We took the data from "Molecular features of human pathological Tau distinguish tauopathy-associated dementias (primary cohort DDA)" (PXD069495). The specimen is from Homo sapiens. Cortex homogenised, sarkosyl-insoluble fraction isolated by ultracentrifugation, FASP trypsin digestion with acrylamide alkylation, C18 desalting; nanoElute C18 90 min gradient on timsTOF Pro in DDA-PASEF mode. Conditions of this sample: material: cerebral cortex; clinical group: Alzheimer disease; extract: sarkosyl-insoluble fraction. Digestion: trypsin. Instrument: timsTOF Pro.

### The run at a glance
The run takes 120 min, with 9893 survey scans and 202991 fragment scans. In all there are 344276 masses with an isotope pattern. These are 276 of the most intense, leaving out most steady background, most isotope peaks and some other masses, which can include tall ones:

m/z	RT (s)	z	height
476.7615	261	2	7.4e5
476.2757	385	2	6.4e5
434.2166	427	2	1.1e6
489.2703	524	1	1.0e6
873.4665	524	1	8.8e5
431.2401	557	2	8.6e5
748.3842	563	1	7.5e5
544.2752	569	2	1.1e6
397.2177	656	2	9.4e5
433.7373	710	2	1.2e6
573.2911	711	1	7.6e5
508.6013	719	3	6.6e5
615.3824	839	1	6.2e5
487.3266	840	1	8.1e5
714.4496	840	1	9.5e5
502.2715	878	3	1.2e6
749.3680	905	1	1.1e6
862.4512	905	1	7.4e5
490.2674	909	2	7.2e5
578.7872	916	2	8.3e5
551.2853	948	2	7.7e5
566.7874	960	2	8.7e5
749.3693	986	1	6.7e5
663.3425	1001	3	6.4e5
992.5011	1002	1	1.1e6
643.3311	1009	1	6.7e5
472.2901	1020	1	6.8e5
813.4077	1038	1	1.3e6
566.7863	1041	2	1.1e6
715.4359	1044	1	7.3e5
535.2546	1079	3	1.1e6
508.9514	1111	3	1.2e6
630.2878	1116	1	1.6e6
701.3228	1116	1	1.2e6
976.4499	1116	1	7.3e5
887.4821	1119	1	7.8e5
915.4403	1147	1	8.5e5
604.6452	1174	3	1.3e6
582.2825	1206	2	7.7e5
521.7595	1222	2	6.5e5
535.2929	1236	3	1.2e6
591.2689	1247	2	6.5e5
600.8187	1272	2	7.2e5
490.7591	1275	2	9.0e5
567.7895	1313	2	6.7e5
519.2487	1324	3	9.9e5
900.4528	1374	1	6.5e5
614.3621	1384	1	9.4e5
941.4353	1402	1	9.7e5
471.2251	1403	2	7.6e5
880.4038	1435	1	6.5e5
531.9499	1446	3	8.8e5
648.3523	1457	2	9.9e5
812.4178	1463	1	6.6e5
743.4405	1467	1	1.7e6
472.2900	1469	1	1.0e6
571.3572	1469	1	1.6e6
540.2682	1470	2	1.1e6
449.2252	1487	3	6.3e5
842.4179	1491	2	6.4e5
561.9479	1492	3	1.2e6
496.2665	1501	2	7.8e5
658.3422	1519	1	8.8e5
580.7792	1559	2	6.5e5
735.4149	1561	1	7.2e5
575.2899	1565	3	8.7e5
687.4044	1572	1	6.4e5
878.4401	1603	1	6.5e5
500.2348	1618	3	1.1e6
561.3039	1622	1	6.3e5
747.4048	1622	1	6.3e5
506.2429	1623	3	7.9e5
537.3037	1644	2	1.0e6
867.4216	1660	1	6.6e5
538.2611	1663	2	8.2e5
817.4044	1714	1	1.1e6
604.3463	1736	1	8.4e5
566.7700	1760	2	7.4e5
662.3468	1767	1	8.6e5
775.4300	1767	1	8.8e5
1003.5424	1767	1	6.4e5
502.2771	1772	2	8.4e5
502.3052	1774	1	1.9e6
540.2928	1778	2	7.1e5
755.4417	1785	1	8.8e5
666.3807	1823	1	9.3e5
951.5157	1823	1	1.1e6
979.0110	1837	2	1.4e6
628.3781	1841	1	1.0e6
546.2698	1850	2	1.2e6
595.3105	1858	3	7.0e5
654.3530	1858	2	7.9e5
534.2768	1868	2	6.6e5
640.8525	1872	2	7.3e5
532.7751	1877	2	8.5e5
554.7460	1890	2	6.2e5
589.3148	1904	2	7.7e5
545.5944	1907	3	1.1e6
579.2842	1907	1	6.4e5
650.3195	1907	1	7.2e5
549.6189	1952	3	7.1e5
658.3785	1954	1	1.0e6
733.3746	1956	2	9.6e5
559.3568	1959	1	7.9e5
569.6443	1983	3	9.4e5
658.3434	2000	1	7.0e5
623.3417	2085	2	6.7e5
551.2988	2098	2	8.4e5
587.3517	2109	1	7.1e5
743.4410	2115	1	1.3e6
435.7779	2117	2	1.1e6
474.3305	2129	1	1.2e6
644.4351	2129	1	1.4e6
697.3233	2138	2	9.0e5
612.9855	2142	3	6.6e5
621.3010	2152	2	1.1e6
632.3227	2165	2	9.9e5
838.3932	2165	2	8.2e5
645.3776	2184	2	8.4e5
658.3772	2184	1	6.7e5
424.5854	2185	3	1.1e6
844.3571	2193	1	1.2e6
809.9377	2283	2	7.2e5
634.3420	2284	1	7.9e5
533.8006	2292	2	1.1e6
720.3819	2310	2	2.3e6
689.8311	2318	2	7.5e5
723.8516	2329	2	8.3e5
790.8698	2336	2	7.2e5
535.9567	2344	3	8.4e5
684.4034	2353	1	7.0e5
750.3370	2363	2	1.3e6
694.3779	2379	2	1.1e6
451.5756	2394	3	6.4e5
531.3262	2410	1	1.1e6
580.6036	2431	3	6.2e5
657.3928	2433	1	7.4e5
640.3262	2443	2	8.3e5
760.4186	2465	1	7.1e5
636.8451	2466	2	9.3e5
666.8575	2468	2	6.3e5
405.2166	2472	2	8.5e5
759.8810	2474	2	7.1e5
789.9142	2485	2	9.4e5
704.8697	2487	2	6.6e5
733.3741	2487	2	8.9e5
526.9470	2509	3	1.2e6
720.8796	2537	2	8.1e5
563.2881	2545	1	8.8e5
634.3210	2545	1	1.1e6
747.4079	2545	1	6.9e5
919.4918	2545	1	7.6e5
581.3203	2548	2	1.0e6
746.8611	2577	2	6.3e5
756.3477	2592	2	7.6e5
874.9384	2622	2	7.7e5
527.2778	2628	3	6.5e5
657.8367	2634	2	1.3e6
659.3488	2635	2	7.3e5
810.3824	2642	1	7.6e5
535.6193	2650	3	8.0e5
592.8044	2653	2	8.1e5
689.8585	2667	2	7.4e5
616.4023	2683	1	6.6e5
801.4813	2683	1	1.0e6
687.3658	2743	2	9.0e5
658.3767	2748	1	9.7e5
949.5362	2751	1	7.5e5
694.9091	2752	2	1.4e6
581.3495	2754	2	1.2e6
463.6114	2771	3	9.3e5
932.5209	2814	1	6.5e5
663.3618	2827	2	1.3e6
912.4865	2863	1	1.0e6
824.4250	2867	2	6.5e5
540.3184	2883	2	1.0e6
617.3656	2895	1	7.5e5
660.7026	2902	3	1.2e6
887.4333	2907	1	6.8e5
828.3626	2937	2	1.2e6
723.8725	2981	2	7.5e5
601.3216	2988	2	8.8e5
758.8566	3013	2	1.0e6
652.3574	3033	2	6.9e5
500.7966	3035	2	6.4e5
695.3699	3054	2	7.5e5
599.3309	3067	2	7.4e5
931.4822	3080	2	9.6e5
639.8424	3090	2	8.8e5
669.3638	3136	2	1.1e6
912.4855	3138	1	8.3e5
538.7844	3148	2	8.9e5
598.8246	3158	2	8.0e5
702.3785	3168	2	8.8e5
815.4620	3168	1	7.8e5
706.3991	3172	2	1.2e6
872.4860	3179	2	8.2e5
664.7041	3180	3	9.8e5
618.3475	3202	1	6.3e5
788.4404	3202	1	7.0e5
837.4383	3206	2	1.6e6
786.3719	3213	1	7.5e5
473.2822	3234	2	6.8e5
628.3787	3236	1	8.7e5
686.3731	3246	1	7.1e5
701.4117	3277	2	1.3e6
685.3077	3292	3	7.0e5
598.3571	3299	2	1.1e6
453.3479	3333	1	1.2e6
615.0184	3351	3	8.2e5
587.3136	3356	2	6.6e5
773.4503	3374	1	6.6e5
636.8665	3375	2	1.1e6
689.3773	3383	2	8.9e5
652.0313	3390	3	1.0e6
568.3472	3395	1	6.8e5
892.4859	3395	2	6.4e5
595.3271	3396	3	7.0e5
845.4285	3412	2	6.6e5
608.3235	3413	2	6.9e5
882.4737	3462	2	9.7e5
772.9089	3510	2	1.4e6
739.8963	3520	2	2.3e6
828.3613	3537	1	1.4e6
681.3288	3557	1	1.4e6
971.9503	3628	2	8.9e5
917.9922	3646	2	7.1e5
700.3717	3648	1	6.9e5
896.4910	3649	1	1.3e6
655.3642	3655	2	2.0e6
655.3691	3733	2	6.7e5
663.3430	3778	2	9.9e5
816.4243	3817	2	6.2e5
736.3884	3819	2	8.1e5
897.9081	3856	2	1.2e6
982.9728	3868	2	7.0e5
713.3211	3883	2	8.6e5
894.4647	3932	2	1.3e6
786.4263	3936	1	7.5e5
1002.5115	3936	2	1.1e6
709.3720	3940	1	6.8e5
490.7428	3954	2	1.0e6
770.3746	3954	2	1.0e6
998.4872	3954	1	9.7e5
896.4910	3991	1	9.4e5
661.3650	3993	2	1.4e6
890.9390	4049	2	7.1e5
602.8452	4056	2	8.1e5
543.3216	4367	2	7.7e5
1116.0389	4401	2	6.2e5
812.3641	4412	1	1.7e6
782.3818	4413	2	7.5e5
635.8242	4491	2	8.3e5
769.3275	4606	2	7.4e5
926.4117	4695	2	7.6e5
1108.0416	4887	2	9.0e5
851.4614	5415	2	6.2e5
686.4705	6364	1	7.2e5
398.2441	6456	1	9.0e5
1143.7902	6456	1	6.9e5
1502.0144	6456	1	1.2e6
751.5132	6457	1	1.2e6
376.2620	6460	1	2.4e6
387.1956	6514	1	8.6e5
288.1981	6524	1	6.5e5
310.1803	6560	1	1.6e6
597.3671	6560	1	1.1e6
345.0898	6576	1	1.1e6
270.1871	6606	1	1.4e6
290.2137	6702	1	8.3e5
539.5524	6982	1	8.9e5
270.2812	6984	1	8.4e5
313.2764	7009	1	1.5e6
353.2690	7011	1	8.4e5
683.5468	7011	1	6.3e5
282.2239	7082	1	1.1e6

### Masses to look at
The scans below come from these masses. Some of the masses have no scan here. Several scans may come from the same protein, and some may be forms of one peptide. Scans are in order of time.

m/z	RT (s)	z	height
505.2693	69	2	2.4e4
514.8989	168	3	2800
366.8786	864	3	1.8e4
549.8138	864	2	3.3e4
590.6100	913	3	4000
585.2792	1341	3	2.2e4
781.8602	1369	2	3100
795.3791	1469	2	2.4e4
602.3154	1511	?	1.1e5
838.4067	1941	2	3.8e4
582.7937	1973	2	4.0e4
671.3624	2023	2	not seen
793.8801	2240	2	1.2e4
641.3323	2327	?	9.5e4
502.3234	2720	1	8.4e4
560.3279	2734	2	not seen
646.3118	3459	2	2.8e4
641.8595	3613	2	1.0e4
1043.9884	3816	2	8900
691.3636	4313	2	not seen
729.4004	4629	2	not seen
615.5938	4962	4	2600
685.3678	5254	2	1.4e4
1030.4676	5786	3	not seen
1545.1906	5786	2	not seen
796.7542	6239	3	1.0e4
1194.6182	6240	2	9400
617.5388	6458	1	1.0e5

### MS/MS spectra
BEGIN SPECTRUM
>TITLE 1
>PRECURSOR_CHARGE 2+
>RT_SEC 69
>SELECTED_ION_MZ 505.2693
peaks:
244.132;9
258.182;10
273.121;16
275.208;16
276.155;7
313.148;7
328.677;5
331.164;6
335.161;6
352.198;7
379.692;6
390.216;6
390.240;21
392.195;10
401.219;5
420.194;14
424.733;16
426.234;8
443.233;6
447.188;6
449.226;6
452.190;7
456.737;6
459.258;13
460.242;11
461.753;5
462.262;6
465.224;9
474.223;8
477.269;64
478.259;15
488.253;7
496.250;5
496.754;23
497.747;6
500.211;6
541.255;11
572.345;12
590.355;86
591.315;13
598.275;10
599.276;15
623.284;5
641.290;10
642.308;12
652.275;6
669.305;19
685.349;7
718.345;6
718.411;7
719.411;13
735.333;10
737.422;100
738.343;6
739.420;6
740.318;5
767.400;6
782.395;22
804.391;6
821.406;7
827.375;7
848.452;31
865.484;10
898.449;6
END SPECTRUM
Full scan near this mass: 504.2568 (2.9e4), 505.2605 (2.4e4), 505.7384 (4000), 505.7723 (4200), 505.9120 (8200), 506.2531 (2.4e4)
Interpreted peaks:
y2 +KK	275.208
y3 +D	390.240
y4 +S	477.269
y5 +L	590.355
y6 +F	737.422
y7 +Q	865.484
y8^2 +G	461.753
b3 +SGQ	273.121
b4 +F	420.194
b7 +LSD	735.333
y2-17	258.182
y4-18	459.258
y4-17	460.242
y5-18	572.345
y6-18	719.411
y7-17	848.452
y7-17^2	424.733
a4	392.195
parent-17^2	496.754
int(DK)	244.132
int(SDK)	331.164
Peptide call: SGQFLSDKK
Probability: 99%

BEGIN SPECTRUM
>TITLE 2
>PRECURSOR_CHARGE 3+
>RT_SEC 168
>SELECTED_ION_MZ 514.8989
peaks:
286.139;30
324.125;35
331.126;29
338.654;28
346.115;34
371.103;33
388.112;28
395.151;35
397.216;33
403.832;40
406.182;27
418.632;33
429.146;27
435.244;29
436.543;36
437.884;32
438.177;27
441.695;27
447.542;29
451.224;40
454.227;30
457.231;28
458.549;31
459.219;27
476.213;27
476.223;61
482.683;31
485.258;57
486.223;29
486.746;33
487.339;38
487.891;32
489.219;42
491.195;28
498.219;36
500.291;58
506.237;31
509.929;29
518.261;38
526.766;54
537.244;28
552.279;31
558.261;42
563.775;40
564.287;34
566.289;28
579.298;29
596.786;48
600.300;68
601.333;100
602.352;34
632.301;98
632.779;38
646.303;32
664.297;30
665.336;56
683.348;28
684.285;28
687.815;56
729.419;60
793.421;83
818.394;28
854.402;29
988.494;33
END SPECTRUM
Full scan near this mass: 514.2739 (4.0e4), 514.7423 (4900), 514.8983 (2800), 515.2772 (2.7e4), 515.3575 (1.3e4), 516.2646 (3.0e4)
Interpreted peaks:
y3 +M[Oxidation]IR	435.244
y4 +E	564.287
y5 +T	665.336
y6 +K	793.421
y6^2	397.216
y10^2	664.297
y5-64	601.333
y10-64^2	632.301
b3-17	346.115
Peptide call: SQM[Oxidation]EEEKTEM[Oxidation]IR
Probability: 90%

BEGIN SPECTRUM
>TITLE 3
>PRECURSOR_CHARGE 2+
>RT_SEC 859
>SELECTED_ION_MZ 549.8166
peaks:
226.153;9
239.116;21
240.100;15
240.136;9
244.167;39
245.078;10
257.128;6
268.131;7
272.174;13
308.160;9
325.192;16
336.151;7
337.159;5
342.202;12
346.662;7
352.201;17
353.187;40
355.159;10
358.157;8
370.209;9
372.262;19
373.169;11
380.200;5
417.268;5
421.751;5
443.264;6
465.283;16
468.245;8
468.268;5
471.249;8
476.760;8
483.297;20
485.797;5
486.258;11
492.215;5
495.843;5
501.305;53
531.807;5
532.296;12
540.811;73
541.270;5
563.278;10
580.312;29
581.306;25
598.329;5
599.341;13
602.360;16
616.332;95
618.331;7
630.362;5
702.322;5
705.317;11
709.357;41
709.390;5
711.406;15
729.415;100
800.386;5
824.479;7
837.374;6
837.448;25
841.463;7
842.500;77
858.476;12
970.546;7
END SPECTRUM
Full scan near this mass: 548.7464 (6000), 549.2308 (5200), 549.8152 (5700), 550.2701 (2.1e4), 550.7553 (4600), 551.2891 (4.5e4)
Interpreted peaks:
y2 +PK	244.167
y3 +K	372.262
y4 +E	501.305
y5 +D	616.332
y6 +L	729.415
y7 +I	842.500
y7^2	421.751
y8 +Q	970.546
b2 +QQ	257.128
b3 +I	370.209
b4 +L	483.297
b5 +D	598.329
b8^2 +EKP	476.760
y6-18	711.406
y7-18	824.479
b2-18	239.116
b2-17	240.100
b3-18	352.201
b3-17	353.187
b4-18	465.283
b5-18	580.312
b6-18	709.357
b7-18	837.448
b8-17^2	468.245
parent-18^2	540.811
int(DE)	245.078
int(ILD)	342.202
int(ILDE)	471.249
int(LDEK)	486.258
Peptide call: QQILDEKPK
Probability: 99%

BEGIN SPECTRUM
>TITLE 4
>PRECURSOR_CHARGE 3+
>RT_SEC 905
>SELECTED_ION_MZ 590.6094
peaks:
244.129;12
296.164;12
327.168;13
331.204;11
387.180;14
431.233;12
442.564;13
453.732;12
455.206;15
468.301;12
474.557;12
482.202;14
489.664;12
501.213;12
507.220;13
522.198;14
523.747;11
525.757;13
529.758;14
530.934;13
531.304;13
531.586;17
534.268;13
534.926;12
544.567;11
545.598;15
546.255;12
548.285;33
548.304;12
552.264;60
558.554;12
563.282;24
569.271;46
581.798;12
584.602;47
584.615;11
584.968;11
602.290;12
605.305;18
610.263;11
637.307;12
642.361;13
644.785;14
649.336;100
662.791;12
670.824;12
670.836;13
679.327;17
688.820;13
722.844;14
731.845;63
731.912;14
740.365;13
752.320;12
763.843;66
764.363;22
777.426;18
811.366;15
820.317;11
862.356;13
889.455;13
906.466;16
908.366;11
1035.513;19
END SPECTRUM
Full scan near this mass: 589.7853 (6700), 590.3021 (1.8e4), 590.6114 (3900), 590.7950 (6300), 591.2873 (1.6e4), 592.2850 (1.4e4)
Interpreted peaks:
y4	548.285
y5 +T	649.336
y6 +K	777.426
y7 +E	906.466
y8 +E	1035.513
y12^2	763.843
y13^3 +K	552.264
b2 +DK	244.129
y12-64^2	731.845
parent-64^3	569.271
parent-18^3	584.602
Peptide call: DKSQM[Oxidation]EEEKTEMIR
Probability: 90%

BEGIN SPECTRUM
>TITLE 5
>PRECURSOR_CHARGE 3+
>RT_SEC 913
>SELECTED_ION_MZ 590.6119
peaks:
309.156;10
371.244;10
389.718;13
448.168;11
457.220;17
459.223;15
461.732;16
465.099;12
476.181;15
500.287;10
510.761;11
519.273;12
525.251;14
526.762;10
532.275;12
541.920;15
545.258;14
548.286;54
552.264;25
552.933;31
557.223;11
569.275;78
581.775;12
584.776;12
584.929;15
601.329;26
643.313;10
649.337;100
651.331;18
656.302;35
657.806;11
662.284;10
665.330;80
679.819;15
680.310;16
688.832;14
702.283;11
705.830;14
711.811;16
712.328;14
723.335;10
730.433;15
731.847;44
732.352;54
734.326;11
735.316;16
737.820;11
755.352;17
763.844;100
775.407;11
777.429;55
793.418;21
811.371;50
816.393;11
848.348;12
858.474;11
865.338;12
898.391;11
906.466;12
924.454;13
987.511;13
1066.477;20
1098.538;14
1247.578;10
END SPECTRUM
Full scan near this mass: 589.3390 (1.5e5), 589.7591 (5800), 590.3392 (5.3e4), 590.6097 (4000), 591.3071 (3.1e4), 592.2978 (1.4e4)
The same precursor as scan 4 and at about the same time. Shared peaks include scan 4's y4, y5, y6, y7, y12^2 and y13^3.
Interpreted peaks:
y4	548.286
y5 +T	649.337
y6 +K	777.429
y7 +E	906.466
y10^2 +M[Oxidation]EE	656.302
y12^2 +SQ	763.844
y13^3 +K	552.264
b4	459.223
y11-17^2	711.811
y12-64^2	731.847
parent-64^3	569.275
parent-17^3	584.929
y12-64^2 M+1	732.352
Peptide call: DKSQM[Oxidation]EEEKTEMIR
Probability: 60%
Lower-ranked matches: DKSQMEEEKTEM[Oxidation]IR (30%)
The doubt is over which residue is modified.

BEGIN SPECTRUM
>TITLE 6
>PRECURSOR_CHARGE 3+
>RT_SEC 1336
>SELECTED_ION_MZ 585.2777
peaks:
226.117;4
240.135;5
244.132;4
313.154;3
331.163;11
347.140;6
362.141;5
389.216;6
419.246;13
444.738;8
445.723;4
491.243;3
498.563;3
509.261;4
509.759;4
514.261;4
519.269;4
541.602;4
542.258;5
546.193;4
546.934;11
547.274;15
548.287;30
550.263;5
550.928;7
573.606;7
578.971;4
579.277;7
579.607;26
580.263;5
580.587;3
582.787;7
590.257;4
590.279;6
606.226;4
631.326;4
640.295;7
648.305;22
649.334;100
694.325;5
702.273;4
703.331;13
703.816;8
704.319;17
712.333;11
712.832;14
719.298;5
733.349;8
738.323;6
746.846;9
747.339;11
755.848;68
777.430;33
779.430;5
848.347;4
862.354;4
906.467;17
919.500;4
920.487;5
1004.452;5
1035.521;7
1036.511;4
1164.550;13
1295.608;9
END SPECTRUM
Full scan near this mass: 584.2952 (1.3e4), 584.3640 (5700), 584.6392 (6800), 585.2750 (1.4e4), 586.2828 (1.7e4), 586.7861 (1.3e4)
Relative to scan 4, this peptide measures about 16.00 Da lighter. Shared peaks include scan 4's b2, y4, y5, y6, y7 and y8. Shifted by that mass, divided by the ion's charge: scan 4's y12^2 to 755.848, y13^3 to 546.934.
Interpreted peaks:
y3 +MIR	419.246
y4 +E	548.287
y5 +T	649.334
y6 +K	777.430
y6^2	389.216
y7 +E	906.467
y8 +E	1035.521
y9 +E	1164.550
y9^2	582.787
y10 +M	1295.608
y10^2	648.305
y11^2 +Q	712.333
y12^2 +S	755.848
y13^3 +K	546.934
b2 +DK	244.132
b3 +S	331.163
b5 +QM	590.257
b6 +E	719.298
b7 +E	848.347
y5-18	631.326
y7-18^2	444.738
y8-18^2	509.261
y11-18^2	703.331
y11-17^2	703.816
y12-18^2	746.846
y12-17^2	747.339
b2-18	226.117
b3-18	313.154
b6-17	702.273
parent-18^3	579.277
parent-17^3	579.607
int(SQM)	347.140
int(TEM)	362.141
y8-18^2 M+1	509.759
y11^2 M+1	712.832
Peptide call: DKSQMEEEKTEMIR
Probability: 99%

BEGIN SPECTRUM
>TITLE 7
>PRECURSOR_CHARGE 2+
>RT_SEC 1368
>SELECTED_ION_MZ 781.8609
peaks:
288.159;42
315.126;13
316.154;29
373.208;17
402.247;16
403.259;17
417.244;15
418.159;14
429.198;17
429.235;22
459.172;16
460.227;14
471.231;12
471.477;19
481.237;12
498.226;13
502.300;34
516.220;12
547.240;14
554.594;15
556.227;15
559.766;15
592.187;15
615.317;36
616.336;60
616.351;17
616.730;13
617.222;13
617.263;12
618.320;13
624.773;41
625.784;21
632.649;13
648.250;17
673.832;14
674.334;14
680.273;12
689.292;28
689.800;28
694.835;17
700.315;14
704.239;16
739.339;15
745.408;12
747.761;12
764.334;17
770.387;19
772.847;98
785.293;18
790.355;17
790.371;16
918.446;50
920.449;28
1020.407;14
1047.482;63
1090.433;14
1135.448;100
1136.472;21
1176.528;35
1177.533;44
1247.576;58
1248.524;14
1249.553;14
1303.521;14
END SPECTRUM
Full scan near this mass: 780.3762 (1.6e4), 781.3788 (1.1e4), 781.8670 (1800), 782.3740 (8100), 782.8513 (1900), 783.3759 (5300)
Interpreted peaks:
y4	502.300
y5 +N	616.336
y7 +C[Propionamide]Q	918.446
y8 +E	1047.482
y9 +E	1176.528
y10 +A	1247.576
y11^2 +V	673.832
b3 +TDV	316.154
b11	1303.521
b5-18	498.226
a3	288.159
parent-18^2	772.847
int(VAEE)	429.198
y11^2 M+1	674.334
y9 M+1	1177.533
Peptide call: TDVAEEC[Propionamide]QNNQLK
Probability: 99%

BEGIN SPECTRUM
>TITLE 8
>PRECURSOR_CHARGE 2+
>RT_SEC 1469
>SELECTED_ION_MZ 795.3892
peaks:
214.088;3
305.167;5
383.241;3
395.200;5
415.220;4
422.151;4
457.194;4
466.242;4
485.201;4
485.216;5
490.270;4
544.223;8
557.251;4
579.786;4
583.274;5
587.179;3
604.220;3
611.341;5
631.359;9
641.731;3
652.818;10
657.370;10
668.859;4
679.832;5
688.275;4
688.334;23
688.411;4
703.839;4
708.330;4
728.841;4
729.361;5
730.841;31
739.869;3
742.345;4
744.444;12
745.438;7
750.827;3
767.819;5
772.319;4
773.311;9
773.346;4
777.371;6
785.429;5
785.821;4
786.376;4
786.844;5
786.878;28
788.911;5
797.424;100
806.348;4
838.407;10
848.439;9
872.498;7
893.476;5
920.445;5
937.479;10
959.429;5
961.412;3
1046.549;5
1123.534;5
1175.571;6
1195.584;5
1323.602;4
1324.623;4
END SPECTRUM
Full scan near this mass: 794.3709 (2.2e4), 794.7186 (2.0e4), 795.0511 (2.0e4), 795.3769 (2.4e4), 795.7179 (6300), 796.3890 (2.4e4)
Interpreted peaks:
y6	744.444
y7 +Q	872.498
y8 +C[Propionamide]	1046.549
y9 +E	1175.571
y10^2 +E	652.818
y11^2 +A	688.334
b5	544.223
y9-17^2	579.786
y11-17^2	679.832
y12-17^2	729.361
parent-18^2	786.376
parent-17^2	786.878
Peptide call: DVAEEC[Propionamide]QNNQLKK
Probability: 99%

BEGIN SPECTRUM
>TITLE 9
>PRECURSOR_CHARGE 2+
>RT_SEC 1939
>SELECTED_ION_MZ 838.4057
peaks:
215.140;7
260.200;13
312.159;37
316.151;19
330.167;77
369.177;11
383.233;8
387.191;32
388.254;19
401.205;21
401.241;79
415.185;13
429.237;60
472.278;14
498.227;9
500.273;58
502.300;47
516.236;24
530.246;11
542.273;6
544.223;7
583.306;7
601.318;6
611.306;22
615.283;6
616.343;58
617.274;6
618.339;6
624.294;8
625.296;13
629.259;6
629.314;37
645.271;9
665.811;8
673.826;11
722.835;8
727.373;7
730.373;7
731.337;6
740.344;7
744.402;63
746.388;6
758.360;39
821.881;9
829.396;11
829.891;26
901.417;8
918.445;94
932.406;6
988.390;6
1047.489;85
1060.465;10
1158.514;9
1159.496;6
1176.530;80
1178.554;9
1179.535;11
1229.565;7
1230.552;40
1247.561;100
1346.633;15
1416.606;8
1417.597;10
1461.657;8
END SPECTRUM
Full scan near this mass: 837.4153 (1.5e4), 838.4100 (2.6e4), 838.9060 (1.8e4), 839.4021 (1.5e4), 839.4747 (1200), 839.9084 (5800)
Relative to scan 7, the neutral mass is about 113.09 Da heavier. The peaks in common include scan 7's y4, y5, y7, y8, y9, y10 and y11^2. Moved by the same mass: that scan's b3 to 429.237 (b4 here), b11 to 1416.606 (b12 here).
Interpreted peaks:
y2 +LK	260.200
y3 +Q	388.254
y4 +N	502.300
y5 +N	616.343
y6 +Q	744.402
y7 +C[Propionamide]	918.445
y8 +E	1047.489
y9 +E	1176.530
y10 +A	1247.561
y10^2	624.294
y11 +V	1346.633
y11^2	673.826
y12 +D	1461.657
y12^2	731.337
b2 +LT	215.140
b3 +D	330.167
b4 +V	429.237
b5 +A	500.273
b6 +E	629.314
b7 +E	758.360
b8 +C[Propionamide]	932.406
b9 +Q	1060.465
b12 +NNQ	1416.606
y6-17	727.373
y7-17	901.417
y9-18	1158.514
y9-17	1159.496
y10-18	1229.565
y10-17	1230.552
y10-18^2	615.283
y12-17^2	722.835
b3-18	312.159
b6-18	611.306
b7-18	740.344
a4	401.241
a5	472.278
a6	601.318
parent-18^2	829.396
parent-17^2	829.891
int(TDV)	316.151
int(TDVA)	387.191
int(DVAE)	415.185
Peptide call: LTDVAEEC[Propionamide]QNNQLK
Probability: 99%

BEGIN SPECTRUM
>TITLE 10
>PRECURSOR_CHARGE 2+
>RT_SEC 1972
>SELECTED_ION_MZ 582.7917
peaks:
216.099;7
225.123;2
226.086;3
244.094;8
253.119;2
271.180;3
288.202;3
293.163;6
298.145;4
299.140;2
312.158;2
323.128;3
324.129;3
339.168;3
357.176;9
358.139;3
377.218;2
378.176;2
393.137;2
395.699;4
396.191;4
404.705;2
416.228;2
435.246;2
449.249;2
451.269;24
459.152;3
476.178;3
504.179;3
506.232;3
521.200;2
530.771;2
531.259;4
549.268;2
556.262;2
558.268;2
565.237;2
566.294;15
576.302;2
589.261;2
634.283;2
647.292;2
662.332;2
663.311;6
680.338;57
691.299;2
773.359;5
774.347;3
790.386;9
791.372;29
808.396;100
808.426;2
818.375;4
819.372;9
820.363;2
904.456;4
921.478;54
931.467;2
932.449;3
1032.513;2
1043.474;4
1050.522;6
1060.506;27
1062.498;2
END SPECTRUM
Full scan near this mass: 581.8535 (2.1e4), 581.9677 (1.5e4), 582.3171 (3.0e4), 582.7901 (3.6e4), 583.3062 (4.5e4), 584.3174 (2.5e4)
Interpreted peaks:
y2 +LR	288.202
y3 +Y	451.269
y4 +D	566.294
y5 +N	680.338
y6 +Q	808.396
y6^2	404.705
y7 +I	921.478
y8 +E	1050.522
b2 +NE	244.094
b3 +I	357.176
y2-17	271.180
y4-17	549.268
y5-18	662.332
y5-17	663.311
y6-18	790.386
y6-17	791.372
y6-18^2	395.699
y6-17^2	396.191
y7-17	904.456
y8-18	1032.513
b2-18	226.086
b3-18	339.168
a2	216.099
int(QND)	358.139
int(QNDY)	521.200
Peptide call: NEIQNDYLR
Probability: 99%

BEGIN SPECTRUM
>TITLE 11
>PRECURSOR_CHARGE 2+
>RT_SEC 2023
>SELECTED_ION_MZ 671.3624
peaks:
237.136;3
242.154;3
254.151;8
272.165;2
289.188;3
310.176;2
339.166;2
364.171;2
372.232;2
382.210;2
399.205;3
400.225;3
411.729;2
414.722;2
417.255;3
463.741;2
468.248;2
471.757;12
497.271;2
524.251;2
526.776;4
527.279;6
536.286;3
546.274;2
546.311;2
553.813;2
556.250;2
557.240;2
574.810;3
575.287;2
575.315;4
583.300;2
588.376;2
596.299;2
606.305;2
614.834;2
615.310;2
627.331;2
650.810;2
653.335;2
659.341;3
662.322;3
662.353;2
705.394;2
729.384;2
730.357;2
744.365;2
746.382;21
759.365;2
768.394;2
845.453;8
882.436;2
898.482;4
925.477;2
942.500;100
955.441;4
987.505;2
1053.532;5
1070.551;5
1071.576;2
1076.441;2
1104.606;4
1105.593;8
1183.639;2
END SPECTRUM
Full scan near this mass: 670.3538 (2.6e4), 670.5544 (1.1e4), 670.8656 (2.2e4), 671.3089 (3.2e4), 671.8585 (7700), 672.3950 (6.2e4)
Interpreted peaks:
y5	659.341
y6 +S	746.382
y7 +V	845.453
y8 +P	942.500
y8^2	471.757
y9 +Q	1070.551
y10 +L	1183.639
b3 +ASL	272.165
b4 +Q	400.225
b5 +P	497.271
b9	925.477
y7-17^2	414.722
y9-17	1053.532
y9-18^2	526.776
y9-17^2	527.279
y11-17^2	627.331
b3-18	254.151
b4-18	382.210
parent-18^2	662.353
Peptide call: ASLQPVSNQIER
Probability: 99%

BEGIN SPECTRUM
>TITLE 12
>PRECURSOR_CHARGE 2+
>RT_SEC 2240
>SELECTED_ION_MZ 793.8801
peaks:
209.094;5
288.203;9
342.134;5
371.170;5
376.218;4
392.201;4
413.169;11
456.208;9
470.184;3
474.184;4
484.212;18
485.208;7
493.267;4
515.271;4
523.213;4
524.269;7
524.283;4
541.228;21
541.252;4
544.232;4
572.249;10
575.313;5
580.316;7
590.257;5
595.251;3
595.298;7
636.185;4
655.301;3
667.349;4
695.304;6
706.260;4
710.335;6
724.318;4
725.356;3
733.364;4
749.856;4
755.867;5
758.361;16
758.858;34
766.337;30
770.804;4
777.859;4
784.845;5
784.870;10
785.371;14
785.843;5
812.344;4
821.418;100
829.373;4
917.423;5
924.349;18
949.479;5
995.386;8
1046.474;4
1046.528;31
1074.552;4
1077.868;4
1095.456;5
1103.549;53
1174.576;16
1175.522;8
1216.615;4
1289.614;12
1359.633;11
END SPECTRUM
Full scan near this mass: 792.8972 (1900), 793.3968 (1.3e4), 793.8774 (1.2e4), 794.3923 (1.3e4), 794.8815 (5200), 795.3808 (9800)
Interpreted peaks:
y2 +IR	288.203
y4 +YE	580.316
y5 +S	667.349
y7 +PG	821.418
y8 +Q	949.479
y9 +P	1046.528
y10 +G	1103.549
y11 +A	1174.576
y12 +D	1289.614
y14^2 +PE	758.361
b4	413.169
b5 +A	484.212
b6 +G	541.228
b8 +PQ	766.337
y14-17^2	749.856
b6-18	523.213
a5	456.208
parent-18^2	784.870
parent-17^2	785.371
Peptide call: APEDAGPQPGSYEIR
Probability: 99%

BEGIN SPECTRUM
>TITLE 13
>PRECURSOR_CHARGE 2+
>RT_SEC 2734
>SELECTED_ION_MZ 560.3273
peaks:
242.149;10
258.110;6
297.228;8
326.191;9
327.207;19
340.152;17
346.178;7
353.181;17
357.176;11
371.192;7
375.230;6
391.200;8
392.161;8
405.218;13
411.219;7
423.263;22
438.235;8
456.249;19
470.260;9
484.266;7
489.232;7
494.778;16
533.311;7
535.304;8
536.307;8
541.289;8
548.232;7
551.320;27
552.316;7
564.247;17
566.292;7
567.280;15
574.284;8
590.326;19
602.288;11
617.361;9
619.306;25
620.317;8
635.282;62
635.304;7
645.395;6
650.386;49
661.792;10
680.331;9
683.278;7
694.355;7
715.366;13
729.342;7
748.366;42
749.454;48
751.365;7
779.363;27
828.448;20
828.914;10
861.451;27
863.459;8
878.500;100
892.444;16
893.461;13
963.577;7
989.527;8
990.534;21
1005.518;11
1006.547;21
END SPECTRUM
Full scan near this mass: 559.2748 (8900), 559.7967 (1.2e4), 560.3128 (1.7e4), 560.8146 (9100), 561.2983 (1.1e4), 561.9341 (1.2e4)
Interpreted peaks:
y3 +YIK	423.263
y4 +Q	551.320
y5 +V	650.386
y6 +V	749.454
y6^2	375.230
y7 +E	878.500
y8 +Q	1006.547
b2 +IQ	242.149
b3 +E	371.192
b4 +V	470.260
y4-18	533.311
y8-17	989.527
y8-18^2	494.778
b3-18	353.181
int(QEV)	357.176
int(VQY)	391.200
Peptide call: IQEVVQYIK
Probability: 99%

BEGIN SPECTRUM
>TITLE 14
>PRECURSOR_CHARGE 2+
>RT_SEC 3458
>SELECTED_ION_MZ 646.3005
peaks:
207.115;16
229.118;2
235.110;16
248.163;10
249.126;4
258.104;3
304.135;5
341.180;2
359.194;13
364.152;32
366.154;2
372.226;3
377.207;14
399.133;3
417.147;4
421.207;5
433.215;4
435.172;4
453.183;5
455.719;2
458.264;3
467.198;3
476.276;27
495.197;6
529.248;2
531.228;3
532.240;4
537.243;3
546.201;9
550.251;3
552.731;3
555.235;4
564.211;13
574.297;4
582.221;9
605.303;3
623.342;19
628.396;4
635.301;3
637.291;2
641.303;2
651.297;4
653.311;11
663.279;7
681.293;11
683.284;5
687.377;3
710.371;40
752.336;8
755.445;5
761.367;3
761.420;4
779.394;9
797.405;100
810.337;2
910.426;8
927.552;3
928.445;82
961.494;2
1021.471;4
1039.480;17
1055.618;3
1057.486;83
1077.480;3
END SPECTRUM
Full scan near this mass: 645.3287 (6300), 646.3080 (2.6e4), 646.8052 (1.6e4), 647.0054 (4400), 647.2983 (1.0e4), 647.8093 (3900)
Interpreted peaks:
y2 +TK	248.163
y3 +E	377.207
y4 +V	476.276
y5 +F	623.342
y6 +S	710.371
y7 +S	797.405
y8 +M	928.445
y9 +E	1057.486
y9^2	529.248
b2 +SF	235.110
b3 +E	364.152
b4 +M	495.197
b5 +S	582.221
y3-18	359.194
y4-18	458.264
y7-18	779.394
y8-18	910.426
y8-18^2	455.719
y9-18	1039.480
b5-18	564.211
a2	207.115
a4	467.198
parent-18^2	637.291
int(VE)	229.118
int(SSFV)	421.207
int(MSSF)	453.183
Peptide call: SFEMSSFVETK
Probability: 99%

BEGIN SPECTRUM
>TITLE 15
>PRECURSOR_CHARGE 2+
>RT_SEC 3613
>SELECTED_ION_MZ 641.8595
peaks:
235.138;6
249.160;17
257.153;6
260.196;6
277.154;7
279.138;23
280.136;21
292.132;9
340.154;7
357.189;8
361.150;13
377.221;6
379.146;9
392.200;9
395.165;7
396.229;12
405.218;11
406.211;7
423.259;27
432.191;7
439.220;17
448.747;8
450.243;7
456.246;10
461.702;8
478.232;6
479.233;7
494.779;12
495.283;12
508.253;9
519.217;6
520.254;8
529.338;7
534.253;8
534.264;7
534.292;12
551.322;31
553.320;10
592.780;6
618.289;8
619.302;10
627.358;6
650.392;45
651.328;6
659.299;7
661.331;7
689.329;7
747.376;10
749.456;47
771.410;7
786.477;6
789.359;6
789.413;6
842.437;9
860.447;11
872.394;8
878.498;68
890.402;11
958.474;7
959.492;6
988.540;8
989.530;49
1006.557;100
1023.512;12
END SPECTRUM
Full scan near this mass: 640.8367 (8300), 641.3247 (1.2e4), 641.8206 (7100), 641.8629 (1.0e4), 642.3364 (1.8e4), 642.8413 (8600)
Relative to scan 13, this peptide measures about 163.06 Da heavier. The peaks in common include that scan's y3, y4, y5, y6, y7 and y8. Shifted by that mass: that scan's b2 to 405.218 (b3 here), b3 to 534.253 (b4 here).
Interpreted peaks:
y2 +IK	260.196
y3 +Y	423.259
y4 +Q	551.322
y5 +V	650.392
y6 +V	749.456
y7 +E	878.498
y8 +Q	1006.557
b2 +YI	277.154
b3 +Q	405.218
b4 +E	534.253
b7 +VVQ	860.447
b8 +Y	1023.512
y4-17	534.292
y8-18	988.540
y8-17	989.530
y8-18^2	494.779
b7-18	842.437
a2	249.160
a3	377.221
int(QY)	292.132
int(QEVV)	456.246
y8-18^2 M+1	495.283
Peptide call: YIQEVVQYIK
Probability: 99%

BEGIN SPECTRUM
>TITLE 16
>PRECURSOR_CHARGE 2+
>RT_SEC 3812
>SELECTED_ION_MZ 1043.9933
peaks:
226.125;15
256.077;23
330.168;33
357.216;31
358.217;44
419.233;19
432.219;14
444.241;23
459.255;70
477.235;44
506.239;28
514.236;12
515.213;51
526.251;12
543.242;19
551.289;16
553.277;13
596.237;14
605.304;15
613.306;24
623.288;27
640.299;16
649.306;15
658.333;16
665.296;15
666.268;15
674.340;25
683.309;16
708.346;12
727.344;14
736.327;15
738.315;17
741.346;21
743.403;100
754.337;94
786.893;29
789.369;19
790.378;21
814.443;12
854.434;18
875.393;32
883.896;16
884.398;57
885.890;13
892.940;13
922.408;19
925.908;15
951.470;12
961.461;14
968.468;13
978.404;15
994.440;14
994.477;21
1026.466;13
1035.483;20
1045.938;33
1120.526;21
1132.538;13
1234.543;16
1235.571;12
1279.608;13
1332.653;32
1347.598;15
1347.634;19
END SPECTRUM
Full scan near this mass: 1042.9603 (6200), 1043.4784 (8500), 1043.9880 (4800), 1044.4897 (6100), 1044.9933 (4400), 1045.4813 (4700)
Interpreted peaks:
y4	459.255
y6 +SQ	674.340
y7 +D	789.369
b3 +SEL	330.168
b4 +F	477.235
b5 +Y	640.299
b6 +T	741.346
b7 +L	854.434
b8 +N	968.468
parent-17^2	1035.483
Peptide call: SELFYTLNGSSVDSQPQSK
Probability: 90%

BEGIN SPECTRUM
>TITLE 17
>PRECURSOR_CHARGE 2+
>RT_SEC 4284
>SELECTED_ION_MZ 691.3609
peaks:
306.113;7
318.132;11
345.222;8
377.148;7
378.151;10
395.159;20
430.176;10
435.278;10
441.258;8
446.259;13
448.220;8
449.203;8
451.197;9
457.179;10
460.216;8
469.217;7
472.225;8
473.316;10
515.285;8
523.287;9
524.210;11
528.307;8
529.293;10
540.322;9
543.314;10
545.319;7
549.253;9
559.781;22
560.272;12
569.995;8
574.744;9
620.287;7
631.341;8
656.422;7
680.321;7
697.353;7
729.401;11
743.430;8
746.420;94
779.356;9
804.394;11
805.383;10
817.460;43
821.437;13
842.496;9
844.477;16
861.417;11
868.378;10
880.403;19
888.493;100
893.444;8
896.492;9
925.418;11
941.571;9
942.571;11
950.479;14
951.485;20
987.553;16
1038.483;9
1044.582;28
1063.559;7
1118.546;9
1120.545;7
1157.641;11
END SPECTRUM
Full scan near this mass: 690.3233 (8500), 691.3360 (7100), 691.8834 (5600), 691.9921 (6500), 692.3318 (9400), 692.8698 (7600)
Interpreted peaks:
y3 +FLR	435.278
y6 +PVD	746.420
y7 +A	817.460
y8 +A	888.493
y9 +V	987.553
y10 +G	1044.582
b4	395.159
y6-17	729.401
b4-18	377.148
Peptide call: SSYGVAAPVDFLR
Probability: 99%
Further peaks fit a co-eluting peptide: TDTLEDLFPTTK [z=2] - b3 318.132, y4 446.259, y7 821.437, y8 950.479

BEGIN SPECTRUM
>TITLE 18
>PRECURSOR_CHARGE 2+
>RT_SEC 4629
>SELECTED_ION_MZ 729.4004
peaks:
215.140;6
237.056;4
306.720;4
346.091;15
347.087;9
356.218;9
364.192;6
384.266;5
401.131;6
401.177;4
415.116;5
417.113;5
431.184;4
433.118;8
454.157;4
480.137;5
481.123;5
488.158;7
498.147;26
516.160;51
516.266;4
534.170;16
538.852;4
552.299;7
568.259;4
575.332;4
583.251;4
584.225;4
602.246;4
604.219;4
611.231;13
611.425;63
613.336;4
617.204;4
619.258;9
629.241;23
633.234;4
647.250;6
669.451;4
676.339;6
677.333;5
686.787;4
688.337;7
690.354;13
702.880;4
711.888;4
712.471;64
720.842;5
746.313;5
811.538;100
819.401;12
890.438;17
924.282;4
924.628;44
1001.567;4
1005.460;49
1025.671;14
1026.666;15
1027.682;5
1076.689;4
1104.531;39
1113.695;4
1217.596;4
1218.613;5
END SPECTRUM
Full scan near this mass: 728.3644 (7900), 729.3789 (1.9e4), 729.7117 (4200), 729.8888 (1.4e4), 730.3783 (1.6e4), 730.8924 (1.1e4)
Interpreted peaks:
y5	611.425
y6 +T	712.471
y7 +V	811.538
y8 +I	924.628
y9 +T	1025.671
b3 +DDD	346.091
b4 +S	433.118
b5 +T	534.170
b6 +I	647.250
b7 +V	746.313
y3-17	384.266
b4-18	415.116
b5-18	516.160
b6-18	629.241
a6	619.258
int(TI)	215.140
y9 M+1	1026.666
Peptide call: DDDSTIVTPIILR
Probability: 99%

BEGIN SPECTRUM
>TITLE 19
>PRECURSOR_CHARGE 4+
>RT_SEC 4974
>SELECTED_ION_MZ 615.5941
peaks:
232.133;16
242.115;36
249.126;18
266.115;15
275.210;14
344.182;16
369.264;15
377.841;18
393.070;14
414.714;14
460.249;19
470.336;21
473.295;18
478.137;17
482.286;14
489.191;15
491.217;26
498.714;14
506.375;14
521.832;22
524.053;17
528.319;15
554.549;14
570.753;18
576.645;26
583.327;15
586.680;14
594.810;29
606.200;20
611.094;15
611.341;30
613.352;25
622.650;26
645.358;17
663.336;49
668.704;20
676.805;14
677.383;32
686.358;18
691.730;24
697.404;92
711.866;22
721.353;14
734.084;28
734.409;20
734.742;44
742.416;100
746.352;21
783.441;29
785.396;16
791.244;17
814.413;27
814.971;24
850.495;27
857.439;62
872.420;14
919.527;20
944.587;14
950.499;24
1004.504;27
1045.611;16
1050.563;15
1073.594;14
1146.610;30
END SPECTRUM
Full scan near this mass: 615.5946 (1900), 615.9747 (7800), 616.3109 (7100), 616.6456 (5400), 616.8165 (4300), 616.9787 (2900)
Interpreted peaks:
y2 +KK	275.210
y6	677.383
y8 +C[Propionamide]V	950.499
y10 +PV	1146.610
y14^2	814.971
y15^2 +A	850.495
y19^2	1045.611
y19^3	697.404
b3 +[Acetyl]-AGA	242.115
parent-18^4	611.094
parent-17^4	611.341
Peptide call: [Acetyl]-AGAQPGVHALQLKPVC[Propionamide]VSDSLKK
Probability: 90%

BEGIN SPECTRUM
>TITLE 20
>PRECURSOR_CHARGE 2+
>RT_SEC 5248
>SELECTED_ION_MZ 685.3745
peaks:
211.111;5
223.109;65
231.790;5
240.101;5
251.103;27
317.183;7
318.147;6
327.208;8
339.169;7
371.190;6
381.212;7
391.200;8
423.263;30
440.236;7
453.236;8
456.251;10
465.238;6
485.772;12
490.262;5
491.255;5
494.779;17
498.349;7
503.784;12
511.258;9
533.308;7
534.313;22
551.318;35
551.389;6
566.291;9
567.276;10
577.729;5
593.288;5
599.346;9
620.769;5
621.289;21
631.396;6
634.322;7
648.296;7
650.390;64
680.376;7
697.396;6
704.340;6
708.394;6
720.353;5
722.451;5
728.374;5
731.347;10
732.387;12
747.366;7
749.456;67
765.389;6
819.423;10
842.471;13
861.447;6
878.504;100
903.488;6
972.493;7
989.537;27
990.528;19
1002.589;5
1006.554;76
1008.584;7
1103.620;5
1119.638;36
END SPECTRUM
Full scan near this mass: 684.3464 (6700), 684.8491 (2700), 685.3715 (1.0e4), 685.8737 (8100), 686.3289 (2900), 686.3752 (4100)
Compared with scan 15, the neutral mass is about 87.03 Da heavier. Shared peaks include that scan's y3, y4, y5, y6, y7 and y8. Moved by the same mass: scan 15's b4 to 621.289 (b5 here).
Interpreted peaks:
y3 +YIK	423.263
y4 +Q	551.318
y5 +V	650.390
y6 +V	749.456
y7 +E	878.504
y8 +Q	1006.554
y8^2	503.784
y9 +I	1119.638
b2 +SY	251.103
b5 +IQE	621.289
b6 +V	720.353
b7 +V	819.423
y4-18	533.308
y5-17^2	317.183
y8-17	989.537
y8-18^2	494.779
a2	223.109
int(IQE)	371.190
int(VQY)	391.200
Peptide call: SYIQEVVQYIK
Probability: 99%

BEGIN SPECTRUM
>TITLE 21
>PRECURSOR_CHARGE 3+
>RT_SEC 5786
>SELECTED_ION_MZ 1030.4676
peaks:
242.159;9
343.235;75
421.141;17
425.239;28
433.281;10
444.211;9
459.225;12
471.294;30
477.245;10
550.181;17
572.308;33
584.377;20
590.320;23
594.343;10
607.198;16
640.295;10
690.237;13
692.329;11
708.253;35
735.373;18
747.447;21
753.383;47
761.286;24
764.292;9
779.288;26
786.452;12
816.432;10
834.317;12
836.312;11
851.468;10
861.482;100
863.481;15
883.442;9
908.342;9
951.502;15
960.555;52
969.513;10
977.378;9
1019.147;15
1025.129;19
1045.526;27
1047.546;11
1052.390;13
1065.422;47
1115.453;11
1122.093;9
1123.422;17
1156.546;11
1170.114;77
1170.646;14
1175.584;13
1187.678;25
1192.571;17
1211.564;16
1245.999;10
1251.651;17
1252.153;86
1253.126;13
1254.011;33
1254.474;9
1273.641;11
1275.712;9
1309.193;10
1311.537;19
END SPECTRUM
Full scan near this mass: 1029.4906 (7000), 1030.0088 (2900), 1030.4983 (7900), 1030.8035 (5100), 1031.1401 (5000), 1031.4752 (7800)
Interpreted peaks:
y3 +PVK	343.235
y4 +Q	471.294
y5 +I	584.377
y6 +Y	747.447
y7 +N	861.482
y8 +V	960.555
y10 +NL	1187.678
y10^2	594.343
b4	421.141
b5 +E	550.181
b6 +G	607.198
b7 +T	708.253
b8 +A	779.288
b9 +G	836.312
b11 +SE	1052.390
b12 +A	1123.422
b13 +M	1254.474
y10-17	1170.646
b7-18	690.237
b8-18	761.286
Peptide call: SSMDEGTAGSEAMATEEMSNLVNYIQPVK
Probability: 99%

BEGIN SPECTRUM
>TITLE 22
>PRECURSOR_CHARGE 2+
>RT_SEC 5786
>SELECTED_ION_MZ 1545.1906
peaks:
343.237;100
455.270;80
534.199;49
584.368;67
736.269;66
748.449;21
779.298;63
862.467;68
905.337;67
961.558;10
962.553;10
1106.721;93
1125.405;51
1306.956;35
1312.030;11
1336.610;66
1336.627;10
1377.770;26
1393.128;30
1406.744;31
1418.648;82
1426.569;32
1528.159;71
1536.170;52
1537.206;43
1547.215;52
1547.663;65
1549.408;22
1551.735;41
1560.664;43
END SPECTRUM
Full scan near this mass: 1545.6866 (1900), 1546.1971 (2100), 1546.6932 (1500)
Same neutral mass as scan 21, at another charge and at about the same time. Shared peaks include scan 21's b8, y3 and y5.
Interpreted peaks:
y3 +PVK	343.237
y5 +IQ	584.368
b8	779.298
b15	1426.569
b10-18	905.337
parent-18^2	1536.170
Peptide call: SSMDEGTAGSEAMATEEMSNLVNYIQPVK
Probability: 60%

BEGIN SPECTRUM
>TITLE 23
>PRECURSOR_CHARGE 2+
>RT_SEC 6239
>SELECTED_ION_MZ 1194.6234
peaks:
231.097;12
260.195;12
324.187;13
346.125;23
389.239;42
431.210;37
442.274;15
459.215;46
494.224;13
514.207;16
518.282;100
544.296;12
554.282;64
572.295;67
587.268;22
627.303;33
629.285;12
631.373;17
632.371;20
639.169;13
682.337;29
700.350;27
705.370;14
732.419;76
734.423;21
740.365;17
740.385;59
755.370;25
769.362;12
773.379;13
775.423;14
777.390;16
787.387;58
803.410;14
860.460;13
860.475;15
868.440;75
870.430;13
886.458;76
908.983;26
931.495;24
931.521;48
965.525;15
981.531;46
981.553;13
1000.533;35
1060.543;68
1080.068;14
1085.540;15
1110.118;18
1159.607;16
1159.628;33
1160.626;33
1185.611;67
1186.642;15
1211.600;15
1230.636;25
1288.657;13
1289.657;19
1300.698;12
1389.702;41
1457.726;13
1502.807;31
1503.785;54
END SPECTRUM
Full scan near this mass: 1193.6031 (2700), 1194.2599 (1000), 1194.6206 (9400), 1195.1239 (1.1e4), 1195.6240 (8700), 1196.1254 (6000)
Interpreted peaks:
y2 +LK	260.195
y3 +E	389.239
y4 +E	518.282
y5 +I	631.373
y6 +T	732.419
y7 +Q	860.475
y8 +A	931.521
y9 +E	1060.543
y10 +V	1159.628
y11 +E	1288.657
y12 +T	1389.702
y13 +L	1502.807
y16^2 +QSV	908.983
y17^2 +I	965.525
b2 +TE	231.097
b3 +D	346.125
b4 +L	459.215
b5 +I	572.295
b6 +Q	700.350
b7 +S	787.387
b8 +V	886.458
b13	1457.726
b5-18	554.282
b6-18	682.337
b7-18	769.362
b8-18	868.440
b9-18	981.531
b11-18	1211.600
a5	544.296
parent-18^2	1185.611
y10 M+1	1160.626
y11 M+1	1289.657
Peptide call: TEDLIQSVLTEVEAQTIEELK
Probability: 99%

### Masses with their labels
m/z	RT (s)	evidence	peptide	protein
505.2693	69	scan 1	SGQFLSDKK	PLCB1 (or a close relative)
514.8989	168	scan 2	SQM[Oxidation]EEEKTEM[Oxidation]IR	PLCB1
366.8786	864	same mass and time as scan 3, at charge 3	QQILDEKPK	PLCB1
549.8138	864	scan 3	QQILDEKPK	PLCB1
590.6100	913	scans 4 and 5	DKSQM[Oxidation]EEEKTEMIR	PLCB1
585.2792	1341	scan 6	DKSQMEEEKTEMIR	PLCB1
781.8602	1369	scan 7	TDVAEEC[Propionamide]QNNQLK	PLCB1
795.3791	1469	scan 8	DVAEEC[Propionamide]QNNQLKK	PLCB1
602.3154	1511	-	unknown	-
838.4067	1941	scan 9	LTDVAEEC[Propionamide]QNNQLK	PLCB1
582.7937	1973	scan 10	NEIQNDYLR	PLCB1
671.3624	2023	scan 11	ASLQPVSNQIER	CYLD
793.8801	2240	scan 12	APEDAGPQPGSYEIR	HEBP2
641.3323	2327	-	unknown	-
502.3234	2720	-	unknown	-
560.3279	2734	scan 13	IQEVVQYIK	PLCB1
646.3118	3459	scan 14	SFEMSSFVETK	PLCB1
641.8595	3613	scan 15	YIQEVVQYIK	PLCB1
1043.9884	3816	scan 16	SELFYTLNGSSVDSQPQSK	CYLD
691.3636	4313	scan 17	SSYGVAAPVDFLR	PITPNM1
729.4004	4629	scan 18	DDDSTIVTPIILR	PLCB1
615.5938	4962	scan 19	[Acetyl]-AGAQPGVHALQLKPVC[Propionamide]VSDSLKK	PLCB1
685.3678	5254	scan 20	SYIQEVVQYIK	PLCB1
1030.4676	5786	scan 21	SSMDEGTAGSEAMATEEMSNLVNYIQPVK	PLCB1
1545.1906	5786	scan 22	SSMDEGTAGSEAMATEEMSNLVNYIQPVK (uncertain)	PLCB1, if the peptide is right
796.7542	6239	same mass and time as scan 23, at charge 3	TEDLIQSVLTEVEAQTIEELK	PLCB1
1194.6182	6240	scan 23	TEDLIQSVLTEVEAQTIEELK	PLCB1
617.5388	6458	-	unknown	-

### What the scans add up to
- Scans 1, 2, 3, 4, 5, 6, 7, 8, 9, 10, 13, 14, 15, 18, 19, 20, 21 and 23: 16 peptides of 1-phosphatidylinositol 4,5-bisphosphate phosphodiesterase beta-1 (PLCB1, Q9NQ66). These scans cover residues 2-24, 32-44, 523-551, 564-574, 684-692, 894-914, 953-961, 1042-1056, 1087-1111 and 1133-1141 of its 1216 residues. 1 of the peptides could also come from a close relative. Scan 22 may belong here too.
- Scans 11 and 16: 2 peptides of Ubiquitin carboxyl-terminal hydrolase CYLD (CYLD, Q9NQC7). These scans cover residues 352-370 and 546-557 of its 956 residues.